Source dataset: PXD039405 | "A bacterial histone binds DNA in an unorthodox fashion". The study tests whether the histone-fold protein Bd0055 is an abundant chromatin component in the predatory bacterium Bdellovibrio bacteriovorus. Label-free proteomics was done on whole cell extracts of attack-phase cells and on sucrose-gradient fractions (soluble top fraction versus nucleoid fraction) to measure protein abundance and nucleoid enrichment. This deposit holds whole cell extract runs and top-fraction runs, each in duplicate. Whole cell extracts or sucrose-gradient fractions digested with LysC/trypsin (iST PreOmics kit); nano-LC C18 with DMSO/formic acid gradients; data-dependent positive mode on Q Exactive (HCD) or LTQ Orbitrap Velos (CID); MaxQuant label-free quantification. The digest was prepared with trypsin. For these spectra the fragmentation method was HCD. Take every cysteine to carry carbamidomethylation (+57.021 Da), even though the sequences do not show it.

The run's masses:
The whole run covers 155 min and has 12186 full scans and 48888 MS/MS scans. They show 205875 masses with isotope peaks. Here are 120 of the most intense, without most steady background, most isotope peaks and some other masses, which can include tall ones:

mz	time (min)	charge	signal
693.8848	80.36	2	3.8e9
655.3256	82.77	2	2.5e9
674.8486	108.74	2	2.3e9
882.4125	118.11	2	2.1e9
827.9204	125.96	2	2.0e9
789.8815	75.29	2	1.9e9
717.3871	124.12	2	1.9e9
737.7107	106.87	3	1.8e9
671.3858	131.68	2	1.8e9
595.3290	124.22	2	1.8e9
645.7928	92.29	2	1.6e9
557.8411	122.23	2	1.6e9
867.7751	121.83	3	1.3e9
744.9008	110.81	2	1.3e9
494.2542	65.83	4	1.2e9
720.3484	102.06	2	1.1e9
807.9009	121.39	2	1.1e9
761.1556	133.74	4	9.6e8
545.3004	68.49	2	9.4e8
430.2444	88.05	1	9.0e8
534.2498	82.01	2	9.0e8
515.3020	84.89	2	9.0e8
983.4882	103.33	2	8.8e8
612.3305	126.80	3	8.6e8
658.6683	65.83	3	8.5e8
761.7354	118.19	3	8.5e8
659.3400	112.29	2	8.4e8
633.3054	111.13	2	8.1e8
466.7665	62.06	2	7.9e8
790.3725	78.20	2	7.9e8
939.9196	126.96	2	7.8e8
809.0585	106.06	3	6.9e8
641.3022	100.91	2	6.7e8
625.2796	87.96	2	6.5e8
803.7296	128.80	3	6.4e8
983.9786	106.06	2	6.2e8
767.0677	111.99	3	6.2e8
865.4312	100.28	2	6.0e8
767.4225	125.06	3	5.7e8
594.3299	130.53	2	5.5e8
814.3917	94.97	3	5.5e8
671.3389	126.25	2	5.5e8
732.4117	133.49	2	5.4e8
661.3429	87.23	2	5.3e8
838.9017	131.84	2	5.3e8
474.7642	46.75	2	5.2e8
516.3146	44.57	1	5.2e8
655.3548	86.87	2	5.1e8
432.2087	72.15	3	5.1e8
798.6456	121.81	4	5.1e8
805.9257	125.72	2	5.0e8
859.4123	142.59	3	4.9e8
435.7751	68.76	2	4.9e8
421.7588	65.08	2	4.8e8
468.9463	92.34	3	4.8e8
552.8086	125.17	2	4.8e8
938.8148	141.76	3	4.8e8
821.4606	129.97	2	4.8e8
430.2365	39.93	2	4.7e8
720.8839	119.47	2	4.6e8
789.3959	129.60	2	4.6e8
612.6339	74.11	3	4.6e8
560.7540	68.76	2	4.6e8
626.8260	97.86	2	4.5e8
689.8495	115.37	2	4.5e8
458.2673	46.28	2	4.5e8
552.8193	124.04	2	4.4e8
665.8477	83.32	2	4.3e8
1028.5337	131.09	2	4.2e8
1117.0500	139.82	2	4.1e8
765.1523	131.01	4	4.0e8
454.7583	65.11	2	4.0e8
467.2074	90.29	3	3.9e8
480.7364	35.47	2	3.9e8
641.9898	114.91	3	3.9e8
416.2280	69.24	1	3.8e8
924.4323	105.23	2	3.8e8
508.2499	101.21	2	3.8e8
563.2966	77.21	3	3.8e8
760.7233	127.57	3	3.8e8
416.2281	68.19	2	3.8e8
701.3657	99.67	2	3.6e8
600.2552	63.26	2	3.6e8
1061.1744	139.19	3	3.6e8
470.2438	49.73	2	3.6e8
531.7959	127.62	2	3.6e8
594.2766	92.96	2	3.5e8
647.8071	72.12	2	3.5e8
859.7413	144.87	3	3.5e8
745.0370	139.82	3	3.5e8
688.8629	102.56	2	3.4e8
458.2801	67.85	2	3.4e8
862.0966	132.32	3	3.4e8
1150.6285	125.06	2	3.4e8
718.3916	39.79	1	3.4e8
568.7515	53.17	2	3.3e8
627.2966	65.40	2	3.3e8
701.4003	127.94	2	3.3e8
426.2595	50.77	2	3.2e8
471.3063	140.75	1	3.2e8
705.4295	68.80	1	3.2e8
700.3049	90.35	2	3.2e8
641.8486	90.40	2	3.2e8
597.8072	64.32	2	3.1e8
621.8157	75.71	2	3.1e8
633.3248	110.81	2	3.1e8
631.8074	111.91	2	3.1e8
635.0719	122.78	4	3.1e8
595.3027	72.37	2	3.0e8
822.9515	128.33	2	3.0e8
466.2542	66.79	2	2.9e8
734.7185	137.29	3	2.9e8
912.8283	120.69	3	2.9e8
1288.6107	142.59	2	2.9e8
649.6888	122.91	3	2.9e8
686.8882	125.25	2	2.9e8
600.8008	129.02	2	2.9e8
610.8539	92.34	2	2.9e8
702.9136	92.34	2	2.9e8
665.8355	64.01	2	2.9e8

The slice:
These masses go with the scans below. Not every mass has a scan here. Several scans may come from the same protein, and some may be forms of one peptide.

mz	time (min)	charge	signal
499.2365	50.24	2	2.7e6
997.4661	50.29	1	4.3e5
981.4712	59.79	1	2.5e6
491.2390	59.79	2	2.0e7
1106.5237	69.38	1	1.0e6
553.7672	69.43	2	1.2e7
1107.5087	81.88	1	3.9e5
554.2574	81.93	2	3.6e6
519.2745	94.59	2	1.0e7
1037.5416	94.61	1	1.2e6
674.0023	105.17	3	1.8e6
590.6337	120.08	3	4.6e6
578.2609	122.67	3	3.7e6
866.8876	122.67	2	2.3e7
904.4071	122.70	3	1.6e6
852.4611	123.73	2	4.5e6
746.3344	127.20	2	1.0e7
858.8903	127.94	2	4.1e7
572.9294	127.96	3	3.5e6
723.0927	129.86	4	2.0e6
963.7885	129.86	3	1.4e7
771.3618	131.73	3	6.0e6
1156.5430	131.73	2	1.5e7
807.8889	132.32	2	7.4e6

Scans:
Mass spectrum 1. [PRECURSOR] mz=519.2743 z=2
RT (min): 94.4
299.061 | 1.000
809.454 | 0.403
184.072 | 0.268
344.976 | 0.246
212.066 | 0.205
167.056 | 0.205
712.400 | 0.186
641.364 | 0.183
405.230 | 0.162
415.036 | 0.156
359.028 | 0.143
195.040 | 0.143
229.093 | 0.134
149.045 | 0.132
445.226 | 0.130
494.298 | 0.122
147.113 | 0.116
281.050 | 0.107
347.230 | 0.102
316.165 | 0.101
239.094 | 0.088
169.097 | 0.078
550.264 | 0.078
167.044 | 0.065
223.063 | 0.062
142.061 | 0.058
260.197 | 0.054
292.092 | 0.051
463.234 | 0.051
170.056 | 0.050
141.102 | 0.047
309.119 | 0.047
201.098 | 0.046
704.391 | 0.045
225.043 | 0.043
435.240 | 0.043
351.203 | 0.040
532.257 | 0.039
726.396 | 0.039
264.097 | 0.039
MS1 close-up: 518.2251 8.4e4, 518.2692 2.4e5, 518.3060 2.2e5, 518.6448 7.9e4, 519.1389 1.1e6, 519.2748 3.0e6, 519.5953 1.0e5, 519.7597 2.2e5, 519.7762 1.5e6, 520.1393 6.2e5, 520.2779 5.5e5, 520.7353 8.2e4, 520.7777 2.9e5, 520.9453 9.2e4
Ions assigned: 147.113 -> y1 +K | 260.197 -> y2 +I | 347.230 -> y3 +S | 494.298 -> y4 +F | 641.364 -> y5 +F | 712.400 -> y6 +A | 809.454 -> y7 +P | 405.230 -> y7^2 | 229.093 -> b2 +NN | 212.066 -> b2-NH3 | 309.119 -> b3-NH3 | 201.098 -> a2 | 316.165 -> int PAF | 463.234 -> int PAFF | 550.264 -> int PAFFS
Sequence: NNPAFFSIK
Certainty: confident, 99%
From: Uncharacterized protein (Bd3772, Q6MGZ3)

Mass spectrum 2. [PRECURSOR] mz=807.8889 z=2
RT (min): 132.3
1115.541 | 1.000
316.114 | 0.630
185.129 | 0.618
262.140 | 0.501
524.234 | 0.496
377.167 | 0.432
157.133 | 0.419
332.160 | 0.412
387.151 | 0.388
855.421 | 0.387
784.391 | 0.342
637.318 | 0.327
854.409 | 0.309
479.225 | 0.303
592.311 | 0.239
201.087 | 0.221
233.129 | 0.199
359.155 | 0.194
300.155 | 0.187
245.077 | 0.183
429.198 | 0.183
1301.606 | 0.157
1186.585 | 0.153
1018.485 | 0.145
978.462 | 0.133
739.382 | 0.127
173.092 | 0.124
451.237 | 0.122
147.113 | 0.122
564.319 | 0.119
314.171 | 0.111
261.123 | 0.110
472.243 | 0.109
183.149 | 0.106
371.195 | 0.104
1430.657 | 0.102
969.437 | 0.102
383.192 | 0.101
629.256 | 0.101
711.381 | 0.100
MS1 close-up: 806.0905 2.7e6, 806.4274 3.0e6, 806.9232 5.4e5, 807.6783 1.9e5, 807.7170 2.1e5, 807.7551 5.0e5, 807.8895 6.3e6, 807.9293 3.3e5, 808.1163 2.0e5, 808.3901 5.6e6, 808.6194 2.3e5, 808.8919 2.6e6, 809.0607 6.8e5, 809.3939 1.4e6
Ions assigned: 147.113 -> y1 +K | 262.140 -> y2 +D | 377.167 -> y3 +N(+0.98) | 524.234 -> y4 +F | 637.318 -> y5 +L | 784.391 -> y6 +F | 855.421 -> y7 +A | 1018.485 -> y8 +Y | 1115.541 -> y9 +P | 1186.585 -> y10 +A | 1301.606 -> y11 +D | 1430.657 -> y12 +E | 185.129 -> b2 +IA | 314.171 -> b3 +E | 429.198 -> b4 +D | 978.462 -> b9 | 359.155 -> y3-H2O | 157.133 -> a2 | 173.092 -> int AE-CO | 201.087 -> int AE | 233.129 -> int PY-CO | 245.077 -> int ED | 261.123 -> int PY | 316.114 -> int AED | 332.160 -> int APY | 387.151 -> int AEDA | 592.311 -> int PYAFL | 739.382 -> int PYAFLF
Sequence: IAEDAPYAFLFN(+0.98)DK
Certainty: confident, 99%
From: ABC-type Dipeptide transport protein, periplasmic (dppA, Q6MQU9)

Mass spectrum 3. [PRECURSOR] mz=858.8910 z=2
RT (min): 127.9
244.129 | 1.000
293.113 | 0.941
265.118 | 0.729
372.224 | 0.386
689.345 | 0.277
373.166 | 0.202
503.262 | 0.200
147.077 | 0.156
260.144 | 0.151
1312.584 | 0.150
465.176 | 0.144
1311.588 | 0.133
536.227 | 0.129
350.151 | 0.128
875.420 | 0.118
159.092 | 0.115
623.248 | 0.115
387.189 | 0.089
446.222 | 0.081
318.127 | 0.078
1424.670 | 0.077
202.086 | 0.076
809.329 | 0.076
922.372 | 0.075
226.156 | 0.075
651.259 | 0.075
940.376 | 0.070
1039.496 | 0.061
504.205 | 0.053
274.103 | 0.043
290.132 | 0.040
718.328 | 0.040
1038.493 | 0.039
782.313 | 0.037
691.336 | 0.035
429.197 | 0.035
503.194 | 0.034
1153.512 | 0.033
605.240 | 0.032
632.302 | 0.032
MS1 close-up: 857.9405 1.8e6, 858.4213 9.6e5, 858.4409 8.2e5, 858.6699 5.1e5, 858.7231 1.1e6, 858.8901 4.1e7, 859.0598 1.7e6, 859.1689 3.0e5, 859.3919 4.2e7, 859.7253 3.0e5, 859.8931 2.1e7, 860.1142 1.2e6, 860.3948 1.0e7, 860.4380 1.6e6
Ions assigned: 147.077 -> y1 +Q | 244.129 -> y2 +P | 372.224 -> y3 +K | 503.262 -> y4 +M | 689.345 -> y5 +W | 875.420 -> y6 +W | 1038.493 -> y7 +Y | 1153.512 -> y8 +D | 1311.588 -> y10 +GT | 1424.670 -> y11 +I | 293.113 -> b2 +YE | 265.118 -> a2 | 226.156 -> int KP | 260.144 -> int MK | 274.103 -> int GTD | 290.132 -> int WM-CO | 318.127 -> int WM | 350.151 -> int YW | 373.166 -> int WW | 387.189 -> int IGTD | 446.222 -> int WMK | 465.176 -> int DYW | 504.205 -> int WWM | 536.227 -> int YWW | 632.302 -> int WWMK | 651.259 -> int DYWW | 159.092 -> imm W | 1312.584 -> y10 M+1
Sequence: YEIGTDYWWMKPQ
Certainty: confident, 99%
From: ABC-type Dipeptide transport protein, periplasmic (dppA, Q6MQU9)

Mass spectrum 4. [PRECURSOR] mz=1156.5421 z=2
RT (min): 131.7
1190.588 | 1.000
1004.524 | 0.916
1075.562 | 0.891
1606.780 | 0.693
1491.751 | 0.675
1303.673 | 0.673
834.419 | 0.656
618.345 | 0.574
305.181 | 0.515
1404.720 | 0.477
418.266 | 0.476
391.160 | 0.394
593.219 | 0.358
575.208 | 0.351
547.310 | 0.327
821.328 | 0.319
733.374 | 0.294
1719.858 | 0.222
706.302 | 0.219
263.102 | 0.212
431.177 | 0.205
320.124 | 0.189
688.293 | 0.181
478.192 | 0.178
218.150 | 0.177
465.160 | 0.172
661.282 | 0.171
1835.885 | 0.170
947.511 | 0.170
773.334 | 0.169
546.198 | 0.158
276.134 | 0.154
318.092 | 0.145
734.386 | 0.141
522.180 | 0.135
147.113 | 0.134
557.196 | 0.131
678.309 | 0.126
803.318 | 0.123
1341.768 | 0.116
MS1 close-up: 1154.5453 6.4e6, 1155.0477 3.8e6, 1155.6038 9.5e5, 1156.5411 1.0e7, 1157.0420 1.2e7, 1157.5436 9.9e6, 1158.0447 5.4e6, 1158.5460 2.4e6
Ions assigned: 147.113 -> y1 +K | 218.150 -> y2 +A | 305.181 -> y3 +S | 418.266 -> y4 +L | 547.310 -> y5 +E | 618.345 -> y6 +A | 733.374 -> y7 +D | 834.419 -> y8 +T | 947.511 -> y9 +L | 1004.524 -> y10 +G | 1075.562 -> y11 +A | 1190.588 -> y12 +D | 1303.673 -> y13 +L | 1404.720 -> y14 +T | 1491.751 -> y15 +S | 1606.780 -> y16 +D | 1719.858 -> y17 +L | 276.134 -> b3 +AGF | 391.160 -> b4 +D | 478.192 -> b5 +S | 593.219 -> b6 +D | 706.302 -> b7 +L | 821.328 -> b8 +D | 575.208 -> b6-H2O | 688.293 -> b7-H2O | 803.318 -> b8-H2O | 678.309 -> a7 | 263.102 -> int FD | 318.092 -> int DSD | 320.124 -> int GFD | 431.177 -> int DSDL | 465.160 -> int FDSD
Sequence: AGFDSDLDSTLDAGLTDAELSAK
Certainty: confident, 99%
From: Uncharacterized protein (Bd3772, Q6MGZ3)

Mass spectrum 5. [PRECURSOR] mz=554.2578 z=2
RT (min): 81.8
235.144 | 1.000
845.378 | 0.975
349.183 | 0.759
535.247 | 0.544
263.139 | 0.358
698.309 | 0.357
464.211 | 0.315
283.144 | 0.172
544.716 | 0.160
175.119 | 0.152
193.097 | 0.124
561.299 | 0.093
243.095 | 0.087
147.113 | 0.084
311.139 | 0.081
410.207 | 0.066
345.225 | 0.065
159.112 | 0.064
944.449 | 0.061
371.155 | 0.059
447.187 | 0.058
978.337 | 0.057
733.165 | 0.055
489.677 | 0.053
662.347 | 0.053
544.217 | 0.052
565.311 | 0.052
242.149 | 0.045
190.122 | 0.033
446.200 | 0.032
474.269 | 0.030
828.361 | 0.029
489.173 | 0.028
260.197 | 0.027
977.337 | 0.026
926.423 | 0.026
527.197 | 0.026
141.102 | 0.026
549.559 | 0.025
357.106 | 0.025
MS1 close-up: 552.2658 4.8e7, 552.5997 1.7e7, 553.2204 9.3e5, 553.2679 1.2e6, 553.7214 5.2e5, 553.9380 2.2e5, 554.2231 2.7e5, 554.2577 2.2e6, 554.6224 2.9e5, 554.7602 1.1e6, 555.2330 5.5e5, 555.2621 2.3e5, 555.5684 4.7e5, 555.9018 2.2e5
Ions assigned: 175.119 -> y1 +R | 349.183 -> y3 +SS | 464.211 -> y4 +N(+0.98) | 535.247 -> y5 +A | 698.309 -> y6 +Y | 845.378 -> y7 +F | 944.449 -> y8 +V | 263.139 -> b2 +YV | 410.207 -> b3 +F | 446.200 -> y4-H2O | 447.187 -> y4-NH3 | 828.361 -> b7-H2O | 235.144 -> a2 | 283.144 -> int FY-CO | 311.139 -> int FY
Sequence: YVFYAN(+0.98)SSR
Certainty: confident, 99%
From: ABC-type Dipeptide transport protein, periplasmic (dppA, Q6MQU9)

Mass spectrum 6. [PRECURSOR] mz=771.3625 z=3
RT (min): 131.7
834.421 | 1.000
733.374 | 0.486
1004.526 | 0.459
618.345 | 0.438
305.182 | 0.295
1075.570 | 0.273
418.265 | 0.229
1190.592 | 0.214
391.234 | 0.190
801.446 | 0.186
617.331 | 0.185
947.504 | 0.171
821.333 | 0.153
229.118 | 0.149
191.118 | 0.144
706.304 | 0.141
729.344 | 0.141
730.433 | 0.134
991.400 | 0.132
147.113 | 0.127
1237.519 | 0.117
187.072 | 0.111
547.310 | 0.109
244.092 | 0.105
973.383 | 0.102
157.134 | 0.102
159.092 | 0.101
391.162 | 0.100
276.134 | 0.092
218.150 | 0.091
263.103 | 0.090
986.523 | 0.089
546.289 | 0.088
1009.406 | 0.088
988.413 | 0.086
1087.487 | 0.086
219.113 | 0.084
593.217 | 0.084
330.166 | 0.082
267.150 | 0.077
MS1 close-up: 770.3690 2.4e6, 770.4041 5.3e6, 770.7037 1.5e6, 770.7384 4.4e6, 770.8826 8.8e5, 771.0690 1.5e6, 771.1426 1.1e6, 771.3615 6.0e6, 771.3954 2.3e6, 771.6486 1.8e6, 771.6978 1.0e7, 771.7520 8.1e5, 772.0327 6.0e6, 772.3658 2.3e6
The same neutral mass as scan 4, at another charge and at about the same time. Shared peaks include that scan's y5, y6, y7, y8, y9, y10, y11 and y12.
Ions assigned: 147.113 -> y1 +K | 218.150 -> y2 +A | 305.182 -> y3 +S | 418.265 -> y4 +L | 547.310 -> y5 +E | 618.345 -> y6 +A | 733.374 -> y7 +D | 834.421 -> y8 +T | 947.504 -> y9 +L | 1004.526 -> y10 +G | 1075.570 -> y11 +A | 1190.592 -> y12 +D | 276.134 -> b3 +AGF | 391.162 -> b4 +D | 593.217 -> b6 +SD | 706.304 -> b7 +L | 821.333 -> b8 +D | 1009.406 -> b10 +ST | 1237.519 -> b12 +LD | 986.523 -> y10-H2O | 991.400 -> b10-H2O | 187.072 -> int DA | 229.118 -> int DL | 244.092 -> int DAG | 263.103 -> int FD | 330.166 -> int TLD
Sequence: AGFDSDLDSTLDAGLTDAELSAK
Certainty: confident, 99%
From: Uncharacterized protein (Bd3772, Q6MGZ3)

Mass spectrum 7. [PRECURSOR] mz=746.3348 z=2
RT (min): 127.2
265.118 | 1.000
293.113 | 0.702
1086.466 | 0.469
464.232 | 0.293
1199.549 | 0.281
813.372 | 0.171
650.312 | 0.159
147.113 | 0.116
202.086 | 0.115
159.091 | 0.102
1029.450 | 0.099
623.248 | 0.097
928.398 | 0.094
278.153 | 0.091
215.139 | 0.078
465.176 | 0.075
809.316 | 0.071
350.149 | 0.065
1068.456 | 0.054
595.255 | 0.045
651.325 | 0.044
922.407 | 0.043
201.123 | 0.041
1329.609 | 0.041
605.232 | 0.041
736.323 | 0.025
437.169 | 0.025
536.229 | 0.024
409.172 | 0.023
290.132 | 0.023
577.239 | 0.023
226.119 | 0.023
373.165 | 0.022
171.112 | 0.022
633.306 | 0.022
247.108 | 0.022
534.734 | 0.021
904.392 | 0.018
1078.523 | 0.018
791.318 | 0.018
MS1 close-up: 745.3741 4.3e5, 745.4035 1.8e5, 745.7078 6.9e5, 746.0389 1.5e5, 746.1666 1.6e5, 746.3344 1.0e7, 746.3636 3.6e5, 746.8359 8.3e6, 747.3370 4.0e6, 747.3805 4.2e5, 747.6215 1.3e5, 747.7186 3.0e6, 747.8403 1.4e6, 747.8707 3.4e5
Compared with scan 3, this peptide measures about 225.11 Da lighter. Shared peaks include that scan's b2. Shifted by that mass: that scan's y3 to 147.113 (y1 here), y4 to 278.153 (y2 here), y5 to 464.232 (y3 here), y6 to 650.312 (y4 here), y7 to 813.372 (y5 here).
Ions assigned: 147.113 -> y1 +K | 278.153 -> y2 +M | 464.232 -> y3 +W | 650.312 -> y4 +W | 813.372 -> y5 +Y | 928.398 -> y6 +D | 1029.450 -> y7 +T | 1086.466 -> y8 +G | 1199.549 -> y9 +I | 293.113 -> b2 +YE | 1068.456 -> y8-H2O | 534.734 -> y8-H2O^2 | 265.118 -> a2 | 171.112 -> int IG | 350.149 -> int YW | 373.165 -> int WW | 437.169 -> int GTDY | 465.176 -> int DYW | 536.229 -> int YWW | 159.091 -> imm W
Sequence: YEIGTDYWWMK
Certainty: confident, 99%
From: ABC-type Dipeptide transport protein, periplasmic (dppA, Q6MQU9)

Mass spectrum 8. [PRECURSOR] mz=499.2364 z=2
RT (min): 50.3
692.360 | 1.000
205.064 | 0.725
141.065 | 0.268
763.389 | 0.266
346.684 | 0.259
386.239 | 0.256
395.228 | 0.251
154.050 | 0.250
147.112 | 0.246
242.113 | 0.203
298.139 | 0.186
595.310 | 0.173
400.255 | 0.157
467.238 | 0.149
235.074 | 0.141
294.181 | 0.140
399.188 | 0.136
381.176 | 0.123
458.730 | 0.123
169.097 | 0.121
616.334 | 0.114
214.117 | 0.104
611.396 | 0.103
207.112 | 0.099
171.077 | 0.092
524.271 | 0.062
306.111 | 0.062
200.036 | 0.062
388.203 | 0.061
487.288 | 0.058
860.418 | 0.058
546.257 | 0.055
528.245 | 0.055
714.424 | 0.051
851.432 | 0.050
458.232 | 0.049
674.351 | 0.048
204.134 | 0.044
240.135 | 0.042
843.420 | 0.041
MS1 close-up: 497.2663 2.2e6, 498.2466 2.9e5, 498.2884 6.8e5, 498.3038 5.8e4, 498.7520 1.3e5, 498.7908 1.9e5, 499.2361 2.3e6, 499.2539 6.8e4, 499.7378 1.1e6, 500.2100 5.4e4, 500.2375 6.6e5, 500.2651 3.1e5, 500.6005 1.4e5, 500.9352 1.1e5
Ions assigned: 147.112 -> y1 +K | 294.181 -> y2 +F | 395.228 -> y3 +T | 524.271 -> y4 +E | 595.310 -> y5 +A | 692.360 -> y6 +P | 346.684 -> y6^2 | 205.064 -> b2 +M(+15.99)G | 306.111 -> b3 +T | 674.351 -> y6-H2O | 388.203 -> y7-H2O^2 | 141.065 -> b2-CH4SO | 242.113 -> b3-CH4SO | 467.238 -> prec-CH4SO^2 | 169.097 -> int PA | 298.139 -> int PAE | 399.188 -> int TPAE | 546.257 -> int PAETF
Sequence: M(+15.99)GTPAETFK
Certainty: confident, 99%
From: ABC-type Dipeptide transport protein, periplasmic (dppA, Q6MQU9)

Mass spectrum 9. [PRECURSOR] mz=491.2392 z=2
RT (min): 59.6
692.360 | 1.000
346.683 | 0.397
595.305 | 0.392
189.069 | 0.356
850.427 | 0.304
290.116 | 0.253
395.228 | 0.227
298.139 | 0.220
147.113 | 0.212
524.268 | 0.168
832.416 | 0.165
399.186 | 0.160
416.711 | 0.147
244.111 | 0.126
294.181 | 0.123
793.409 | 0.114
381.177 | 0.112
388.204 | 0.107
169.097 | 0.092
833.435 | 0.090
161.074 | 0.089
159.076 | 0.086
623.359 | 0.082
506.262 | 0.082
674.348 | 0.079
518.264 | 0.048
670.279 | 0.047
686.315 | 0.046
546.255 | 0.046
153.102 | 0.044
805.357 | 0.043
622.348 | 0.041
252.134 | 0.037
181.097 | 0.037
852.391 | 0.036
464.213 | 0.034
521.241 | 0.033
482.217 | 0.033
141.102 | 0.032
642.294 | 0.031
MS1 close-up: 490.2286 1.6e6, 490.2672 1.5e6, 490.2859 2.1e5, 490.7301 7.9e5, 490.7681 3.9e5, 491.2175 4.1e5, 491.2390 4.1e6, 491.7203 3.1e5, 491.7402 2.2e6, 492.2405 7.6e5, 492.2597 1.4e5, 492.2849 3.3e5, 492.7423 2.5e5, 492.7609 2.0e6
Relative to scan 8, this peptide measures about 15.99 Da lighter. Recurring here: that scan's y1, y2, y3, y4, y5, y6 and y6^2. Moved by the same mass: that scan's b2 to 189.069, b3 to 290.116.
Ions assigned: 147.113 -> y1 +K | 294.181 -> y2 +F | 395.228 -> y3 +T | 524.268 -> y4 +E | 595.305 -> y5 +A | 692.360 -> y6 +P | 346.683 -> y6^2 | 793.409 -> y7 +T | 850.427 -> y8 +G | 189.069 -> b2 +MG | 290.116 -> b3 +T | 506.262 -> y4-H2O | 674.348 -> y6-H2O | 388.204 -> y7-H2O^2 | 832.416 -> y8-H2O | 416.711 -> y8-H2O^2 | 670.279 -> b7-H2O | 161.074 -> a2 | 141.102 -> int PA-CO | 159.076 -> int GT | 169.097 -> int PA | 298.139 -> int PAE | 399.186 -> int TPAE | 546.255 -> int PAETF
Sequence: MGTPAETFK
Certainty: confident, 99%
From: ABC-type Dipeptide transport protein, periplasmic (dppA, Q6MQU9)

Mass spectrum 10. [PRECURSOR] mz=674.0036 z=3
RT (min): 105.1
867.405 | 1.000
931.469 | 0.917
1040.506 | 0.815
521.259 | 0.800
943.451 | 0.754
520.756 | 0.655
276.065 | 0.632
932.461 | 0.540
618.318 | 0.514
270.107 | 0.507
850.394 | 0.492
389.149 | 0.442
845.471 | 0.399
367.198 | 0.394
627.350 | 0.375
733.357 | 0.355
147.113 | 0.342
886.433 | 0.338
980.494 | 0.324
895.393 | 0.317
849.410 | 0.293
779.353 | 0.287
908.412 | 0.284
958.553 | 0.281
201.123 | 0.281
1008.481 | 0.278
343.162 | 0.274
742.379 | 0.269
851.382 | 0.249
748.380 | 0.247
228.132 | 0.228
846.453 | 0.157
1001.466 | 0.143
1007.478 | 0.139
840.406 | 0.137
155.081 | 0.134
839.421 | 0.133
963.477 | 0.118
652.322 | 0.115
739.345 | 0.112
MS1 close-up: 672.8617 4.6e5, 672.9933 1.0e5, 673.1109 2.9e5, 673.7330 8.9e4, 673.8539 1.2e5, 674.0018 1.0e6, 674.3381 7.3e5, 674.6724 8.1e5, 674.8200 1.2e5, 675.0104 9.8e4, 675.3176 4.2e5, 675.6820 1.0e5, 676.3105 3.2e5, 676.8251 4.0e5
Ions assigned: 147.113 -> y1 +K | 367.198 -> y3 +GY | 627.350 -> y5 +FI | 742.379 -> y6 +N(+0.98) | 886.433 -> y8 +GS | 943.451 -> y9 +G | 1040.506 -> y10 +P | 520.756 -> y10^2 | 652.322 -> b5 | 739.345 -> b6 +S | 867.405 -> b8 +GA | 980.494 -> b9 +I | 779.353 -> b7-NH3 | 963.477 -> b9-NH3 | 839.421 -> a8 | 155.081 -> int PG | 521.259 -> y10^2 M+1
Sequence: QIWHSSGAIPGGSN(+0.98)FIGYK
Certainty: confident, 99%
From: ABC-type Dipeptide transport protein, periplasmic (dppA, Q6MQU9)

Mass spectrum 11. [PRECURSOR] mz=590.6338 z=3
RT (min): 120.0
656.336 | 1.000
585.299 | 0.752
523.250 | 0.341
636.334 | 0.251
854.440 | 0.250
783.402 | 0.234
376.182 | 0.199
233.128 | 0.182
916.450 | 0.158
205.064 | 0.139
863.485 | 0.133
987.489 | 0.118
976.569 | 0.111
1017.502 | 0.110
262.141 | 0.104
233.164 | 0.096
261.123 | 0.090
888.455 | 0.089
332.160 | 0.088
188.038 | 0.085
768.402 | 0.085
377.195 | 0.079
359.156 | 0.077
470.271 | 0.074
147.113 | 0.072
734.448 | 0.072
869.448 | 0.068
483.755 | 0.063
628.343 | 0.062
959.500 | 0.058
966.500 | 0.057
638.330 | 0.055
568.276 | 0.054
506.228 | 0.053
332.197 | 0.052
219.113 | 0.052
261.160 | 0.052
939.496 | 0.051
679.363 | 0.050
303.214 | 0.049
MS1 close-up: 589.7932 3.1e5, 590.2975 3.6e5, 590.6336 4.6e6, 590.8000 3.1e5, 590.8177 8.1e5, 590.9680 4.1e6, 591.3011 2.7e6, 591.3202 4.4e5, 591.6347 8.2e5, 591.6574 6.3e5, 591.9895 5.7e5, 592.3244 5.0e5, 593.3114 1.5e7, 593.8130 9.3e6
Ions assigned: 147.113 -> y1 +K | 262.141 -> y2 +D | 376.182 -> y3 +N | 523.250 -> y4 +F | 636.334 -> y5 +L | 783.402 -> y6 +F | 854.440 -> y7 +A | 1017.502 -> y8 +Y | 470.271 -> b4 | 585.299 -> b5 +D | 656.336 -> b6 +A | 377.195 -> b7^2 +P | 916.450 -> b8 +Y | 987.489 -> b9 +A | 359.156 -> y3-NH3 | 506.228 -> y4-NH3 | 568.276 -> b5-NH3 | 638.330 -> b6-H2O | 628.343 -> a6 | 888.455 -> a8 | 219.113 -> int AF | 233.128 -> int PY-CO | 233.164 -> int FL-CO | 261.123 -> int PY | 261.160 -> int FL | 332.160 -> int APY | 332.197 -> int AFL
Sequence: RIAEDAPYAFLFNDK
Certainty: confident, 99%
From: ABC-type Dipeptide transport protein, periplasmic (dppA, Q6MQU9)

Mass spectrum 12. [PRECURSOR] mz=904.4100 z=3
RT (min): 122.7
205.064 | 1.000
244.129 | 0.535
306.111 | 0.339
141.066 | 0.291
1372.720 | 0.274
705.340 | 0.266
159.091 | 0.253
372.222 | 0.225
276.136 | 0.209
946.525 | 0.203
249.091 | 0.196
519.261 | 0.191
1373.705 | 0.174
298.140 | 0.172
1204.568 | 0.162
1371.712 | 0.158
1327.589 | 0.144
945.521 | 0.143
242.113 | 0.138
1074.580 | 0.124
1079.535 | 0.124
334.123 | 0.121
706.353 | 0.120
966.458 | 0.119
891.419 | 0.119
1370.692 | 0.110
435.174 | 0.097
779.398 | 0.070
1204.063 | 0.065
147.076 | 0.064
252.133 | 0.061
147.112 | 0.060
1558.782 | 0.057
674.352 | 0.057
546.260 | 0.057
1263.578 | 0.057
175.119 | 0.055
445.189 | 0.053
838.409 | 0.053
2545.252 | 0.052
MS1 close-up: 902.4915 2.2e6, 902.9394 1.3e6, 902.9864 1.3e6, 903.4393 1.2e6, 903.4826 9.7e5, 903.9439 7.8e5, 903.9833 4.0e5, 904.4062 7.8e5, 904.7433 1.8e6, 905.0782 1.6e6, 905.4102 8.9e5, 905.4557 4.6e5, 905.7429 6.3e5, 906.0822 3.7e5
Relative to scan 3, this peptide measures about 994.44 Da heavier. Recurring here: scan 3's y1, y2 and y3.
Ions assigned: 147.076 -> y1 +Q | 244.129 -> y2 +P | 372.222 -> y3 +K | 519.261 -> y4 +M(+15.99) | 705.340 -> y5 +W | 891.419 -> y6 +W | 1327.589 -> y10 | 205.064 -> b2 +M(+15.99)G | 306.111 -> b3 +T | 1263.578 -> y10-CH4SO | 141.066 -> b2-CH4SO | 242.113 -> b3-CH4SO | 276.136 -> int M(+15.99)K | 298.140 -> int PAE | 334.123 -> int WM(+15.99) | 674.352 -> int PAETFK | 159.091 -> imm W
Sequence: M(+15.99)GTPAETFKYEIGTDYWWM(+15.99)KPQ
Certainty: fairly confident, 90%
From: ABC-type Dipeptide transport protein, periplasmic (dppA, Q6MQU9)

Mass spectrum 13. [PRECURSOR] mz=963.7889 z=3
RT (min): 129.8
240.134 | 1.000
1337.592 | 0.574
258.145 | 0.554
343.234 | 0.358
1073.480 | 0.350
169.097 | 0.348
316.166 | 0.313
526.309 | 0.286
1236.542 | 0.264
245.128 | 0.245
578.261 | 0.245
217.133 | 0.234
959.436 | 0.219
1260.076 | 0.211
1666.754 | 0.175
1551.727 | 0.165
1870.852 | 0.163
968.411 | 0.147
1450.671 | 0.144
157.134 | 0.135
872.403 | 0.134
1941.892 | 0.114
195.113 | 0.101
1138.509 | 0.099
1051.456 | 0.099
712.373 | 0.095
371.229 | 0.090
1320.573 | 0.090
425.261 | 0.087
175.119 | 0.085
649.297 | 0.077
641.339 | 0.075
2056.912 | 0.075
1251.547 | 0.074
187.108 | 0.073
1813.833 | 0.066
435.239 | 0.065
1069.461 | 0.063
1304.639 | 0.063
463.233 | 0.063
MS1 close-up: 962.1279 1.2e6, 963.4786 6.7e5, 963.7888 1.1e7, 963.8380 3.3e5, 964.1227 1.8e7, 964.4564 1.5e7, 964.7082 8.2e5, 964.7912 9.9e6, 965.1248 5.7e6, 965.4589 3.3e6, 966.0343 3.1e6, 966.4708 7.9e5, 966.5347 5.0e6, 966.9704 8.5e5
Ions assigned: 175.119 -> y1 +R | 425.261 -> y3 +HL | 526.309 -> y4 +T | 641.339 -> y5 +D | 712.373 -> y6 +A | 872.403 -> y7 +C | 959.436 -> y8 +S | 1073.480 -> y9 +N | 1236.542 -> y10 +Y | 1337.592 -> y11 +T | 1450.671 -> y12 +I | 1551.727 -> y13 +T | 1666.754 -> y14 +D | 1813.833 -> y15 +F | 1870.852 -> y16 +G | 1941.892 -> y17 +A | 2056.912 -> y18 +D | 1260.076 -> y22^2 | 187.108 -> b2 +VS | 258.145 -> b3 +A | 371.229 -> b4 +I | 1320.573 -> y11-NH3 | 1251.547 -> y22-NH3^2 | 169.097 -> b2-H2O | 240.134 -> b3-H2O | 343.234 -> a4 | 217.133 -> int PF-CO | 245.128 -> int PF | 316.166 -> int PFA | 463.233 -> int PFAF | 578.261 -> int PFAFD | 649.297 -> int PFAFDA
Sequence: VSAIPFAFDAGFDTITYNSCADTHLR
Certainty: confident, 99%
From: Uncharacterized protein (Bd3772, Q6MGZ3)

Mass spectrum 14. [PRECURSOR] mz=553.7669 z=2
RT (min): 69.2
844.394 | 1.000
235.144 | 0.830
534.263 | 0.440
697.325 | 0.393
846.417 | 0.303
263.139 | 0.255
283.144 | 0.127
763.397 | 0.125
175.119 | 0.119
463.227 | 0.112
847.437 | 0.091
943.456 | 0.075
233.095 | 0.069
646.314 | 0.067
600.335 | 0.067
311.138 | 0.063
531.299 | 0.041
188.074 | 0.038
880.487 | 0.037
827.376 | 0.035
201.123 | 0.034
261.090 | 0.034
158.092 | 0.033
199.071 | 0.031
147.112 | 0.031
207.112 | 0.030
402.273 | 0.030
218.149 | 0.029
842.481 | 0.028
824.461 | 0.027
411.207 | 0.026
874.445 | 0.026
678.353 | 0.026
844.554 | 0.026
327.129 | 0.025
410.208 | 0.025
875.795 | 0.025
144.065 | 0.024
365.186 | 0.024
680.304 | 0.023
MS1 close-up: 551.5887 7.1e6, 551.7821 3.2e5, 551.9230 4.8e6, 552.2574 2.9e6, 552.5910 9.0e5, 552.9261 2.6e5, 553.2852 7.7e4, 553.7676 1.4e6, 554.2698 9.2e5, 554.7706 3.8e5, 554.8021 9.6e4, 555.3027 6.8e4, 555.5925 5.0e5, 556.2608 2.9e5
Relative to scan 5, this peptide measures about 0.98 Da lighter. Recurring here: scan 5's b2, b3 and y1. Moved by the same mass: that scan's y4 to 463.227, y5 to 534.263, y6 to 697.325, y7 to 844.394, y8 to 943.456.
Ions assigned: 175.119 -> y1 +R | 463.227 -> y4 +NSS | 534.263 -> y5 +A | 697.325 -> y6 +Y | 844.394 -> y7 +F | 943.456 -> y8 +V | 263.139 -> b2 +YV | 410.208 -> b3 +F | 158.092 -> y1-NH3 | 680.304 -> y6-NH3 | 827.376 -> b7-H2O | 235.144 -> a2 | 283.144 -> int FY-CO | 311.138 -> int FY
Sequence: YVFYANSSR
Certainty: confident, 99%
From: ABC-type Dipeptide transport protein, periplasmic (dppA, Q6MQU9)

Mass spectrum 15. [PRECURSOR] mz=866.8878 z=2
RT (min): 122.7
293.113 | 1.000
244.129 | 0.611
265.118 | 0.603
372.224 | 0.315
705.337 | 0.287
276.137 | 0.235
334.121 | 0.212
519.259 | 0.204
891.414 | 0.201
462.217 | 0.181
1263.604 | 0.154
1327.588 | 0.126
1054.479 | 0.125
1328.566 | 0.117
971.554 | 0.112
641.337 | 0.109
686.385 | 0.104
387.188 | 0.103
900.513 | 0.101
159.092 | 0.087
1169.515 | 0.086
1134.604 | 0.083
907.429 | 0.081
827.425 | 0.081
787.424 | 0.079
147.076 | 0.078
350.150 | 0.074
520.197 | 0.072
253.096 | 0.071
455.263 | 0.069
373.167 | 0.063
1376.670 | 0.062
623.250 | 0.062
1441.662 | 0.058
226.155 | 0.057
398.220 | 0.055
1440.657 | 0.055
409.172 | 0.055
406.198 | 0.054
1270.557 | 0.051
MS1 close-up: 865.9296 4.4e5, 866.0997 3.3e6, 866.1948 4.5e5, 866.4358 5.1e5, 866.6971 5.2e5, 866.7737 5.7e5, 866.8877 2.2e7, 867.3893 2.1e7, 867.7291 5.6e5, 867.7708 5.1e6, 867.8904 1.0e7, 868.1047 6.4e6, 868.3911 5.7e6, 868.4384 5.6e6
Relative to scan 3, this peptide measures about 15.99 Da heavier. Recurring here: that scan's b2, y1, y2 and y3. Moved by the same mass: that scan's y4 to 519.259, y5 to 705.337, y6 to 891.414, y7 to 1054.479, y8 to 1169.515.
Ions assigned: 147.076 -> y1 +Q | 244.129 -> y2 +P | 372.224 -> y3 +K | 519.259 -> y4 +M(+15.99) | 705.337 -> y5 +W | 891.414 -> y6 +W | 1054.479 -> y7 +Y | 1169.515 -> y8 +D | 1270.557 -> y9 +T | 1440.657 -> y11 +IG | 293.113 -> b2 +YE | 406.198 -> b3 +I | 455.263 -> y4-CH4SO | 641.337 -> y5-CH4SO | 1376.670 -> y11-CH4SO | 265.118 -> a2 | 226.155 -> int KP | 276.137 -> int M(+15.99)K | 334.121 -> int WM(+15.99) | 350.150 -> int YW | 373.167 -> int WW | 387.188 -> int IGTD | 462.217 -> int WM(+15.99)K | 520.197 -> int WWM(+15.99) | 159.092 -> imm W | 1441.662 -> y11 M+1
Sequence: YEIGTDYWWM(+15.99)KPQ
Certainty: confident, 99%
From: ABC-type Dipeptide transport protein, periplasmic (dppA, Q6MQU9)
Likely also present: NHDTGVSPVFAGGVEYAITPEIATR (3+), giving 686.385 -> y6 | 787.424 -> y7 | 900.513 -> y8 | 907.429 -> b9 | 971.554 -> y9

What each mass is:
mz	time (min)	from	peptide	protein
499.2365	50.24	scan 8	M(+15.99)GTPAETFK	dppA
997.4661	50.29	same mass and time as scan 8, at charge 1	M(+15.99)GTPAETFK	dppA
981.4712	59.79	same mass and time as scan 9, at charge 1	MGTPAETFK	dppA
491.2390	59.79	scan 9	MGTPAETFK	dppA
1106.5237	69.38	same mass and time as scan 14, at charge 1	YVFYANSSR	dppA
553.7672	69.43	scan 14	YVFYANSSR	dppA
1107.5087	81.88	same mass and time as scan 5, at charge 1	YVFYAN(+0.98)SSR	dppA
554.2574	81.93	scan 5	YVFYAN(+0.98)SSR	dppA
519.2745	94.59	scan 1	NNPAFFSIK	Uncharacterized protein (Q6MGZ3)
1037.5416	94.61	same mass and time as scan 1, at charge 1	NNPAFFSIK	Uncharacterized protein (Q6MGZ3)
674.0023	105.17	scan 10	QIWHSSGAIPGGSN(+0.98)FIGYK	dppA
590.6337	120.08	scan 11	RIAEDAPYAFLFNDK	dppA
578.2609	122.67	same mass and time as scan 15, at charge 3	YEIGTDYWWM(+15.99)KPQ	dppA
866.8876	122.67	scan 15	YEIGTDYWWM(+15.99)KPQ	dppA
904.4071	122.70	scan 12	M(+15.99)GTPAETFKYEIGTDYWWM(+15.99)KPQ	dppA
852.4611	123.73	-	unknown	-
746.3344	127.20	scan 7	YEIGTDYWWMK	dppA
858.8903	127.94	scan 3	YEIGTDYWWMKPQ	dppA
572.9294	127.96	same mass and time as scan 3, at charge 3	YEIGTDYWWMKPQ	dppA
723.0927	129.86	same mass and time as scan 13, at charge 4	VSAIPFAFDAGFDTITYNSCADTHLR	Uncharacterized protein (Q6MGZ3)
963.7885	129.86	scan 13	VSAIPFAFDAGFDTITYNSCADTHLR	Uncharacterized protein (Q6MGZ3)
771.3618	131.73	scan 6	AGFDSDLDSTLDAGLTDAELSAK	Uncharacterized protein (Q6MGZ3)
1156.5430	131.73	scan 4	AGFDSDLDSTLDAGLTDAELSAK	Uncharacterized protein (Q6MGZ3)
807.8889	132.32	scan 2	IAEDAPYAFLFN(+0.98)DK	dppA

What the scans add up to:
- Scans 1, 4, 6 and 13: 3 peptides of Uncharacterized protein (Bd3772, Q6MGZ3). These scans cover residues 56-78 and 87-121 of its 441 residues.
- Scans 2, 3, 5, 7, 8, 9, 10, 11, 12, 14 and 15: 8 peptides of ABC-type Dipeptide transport protein, periplasmic (dppA, Q6MQU9). These scans cover residues 447-465 and 495-540 of its 540 residues.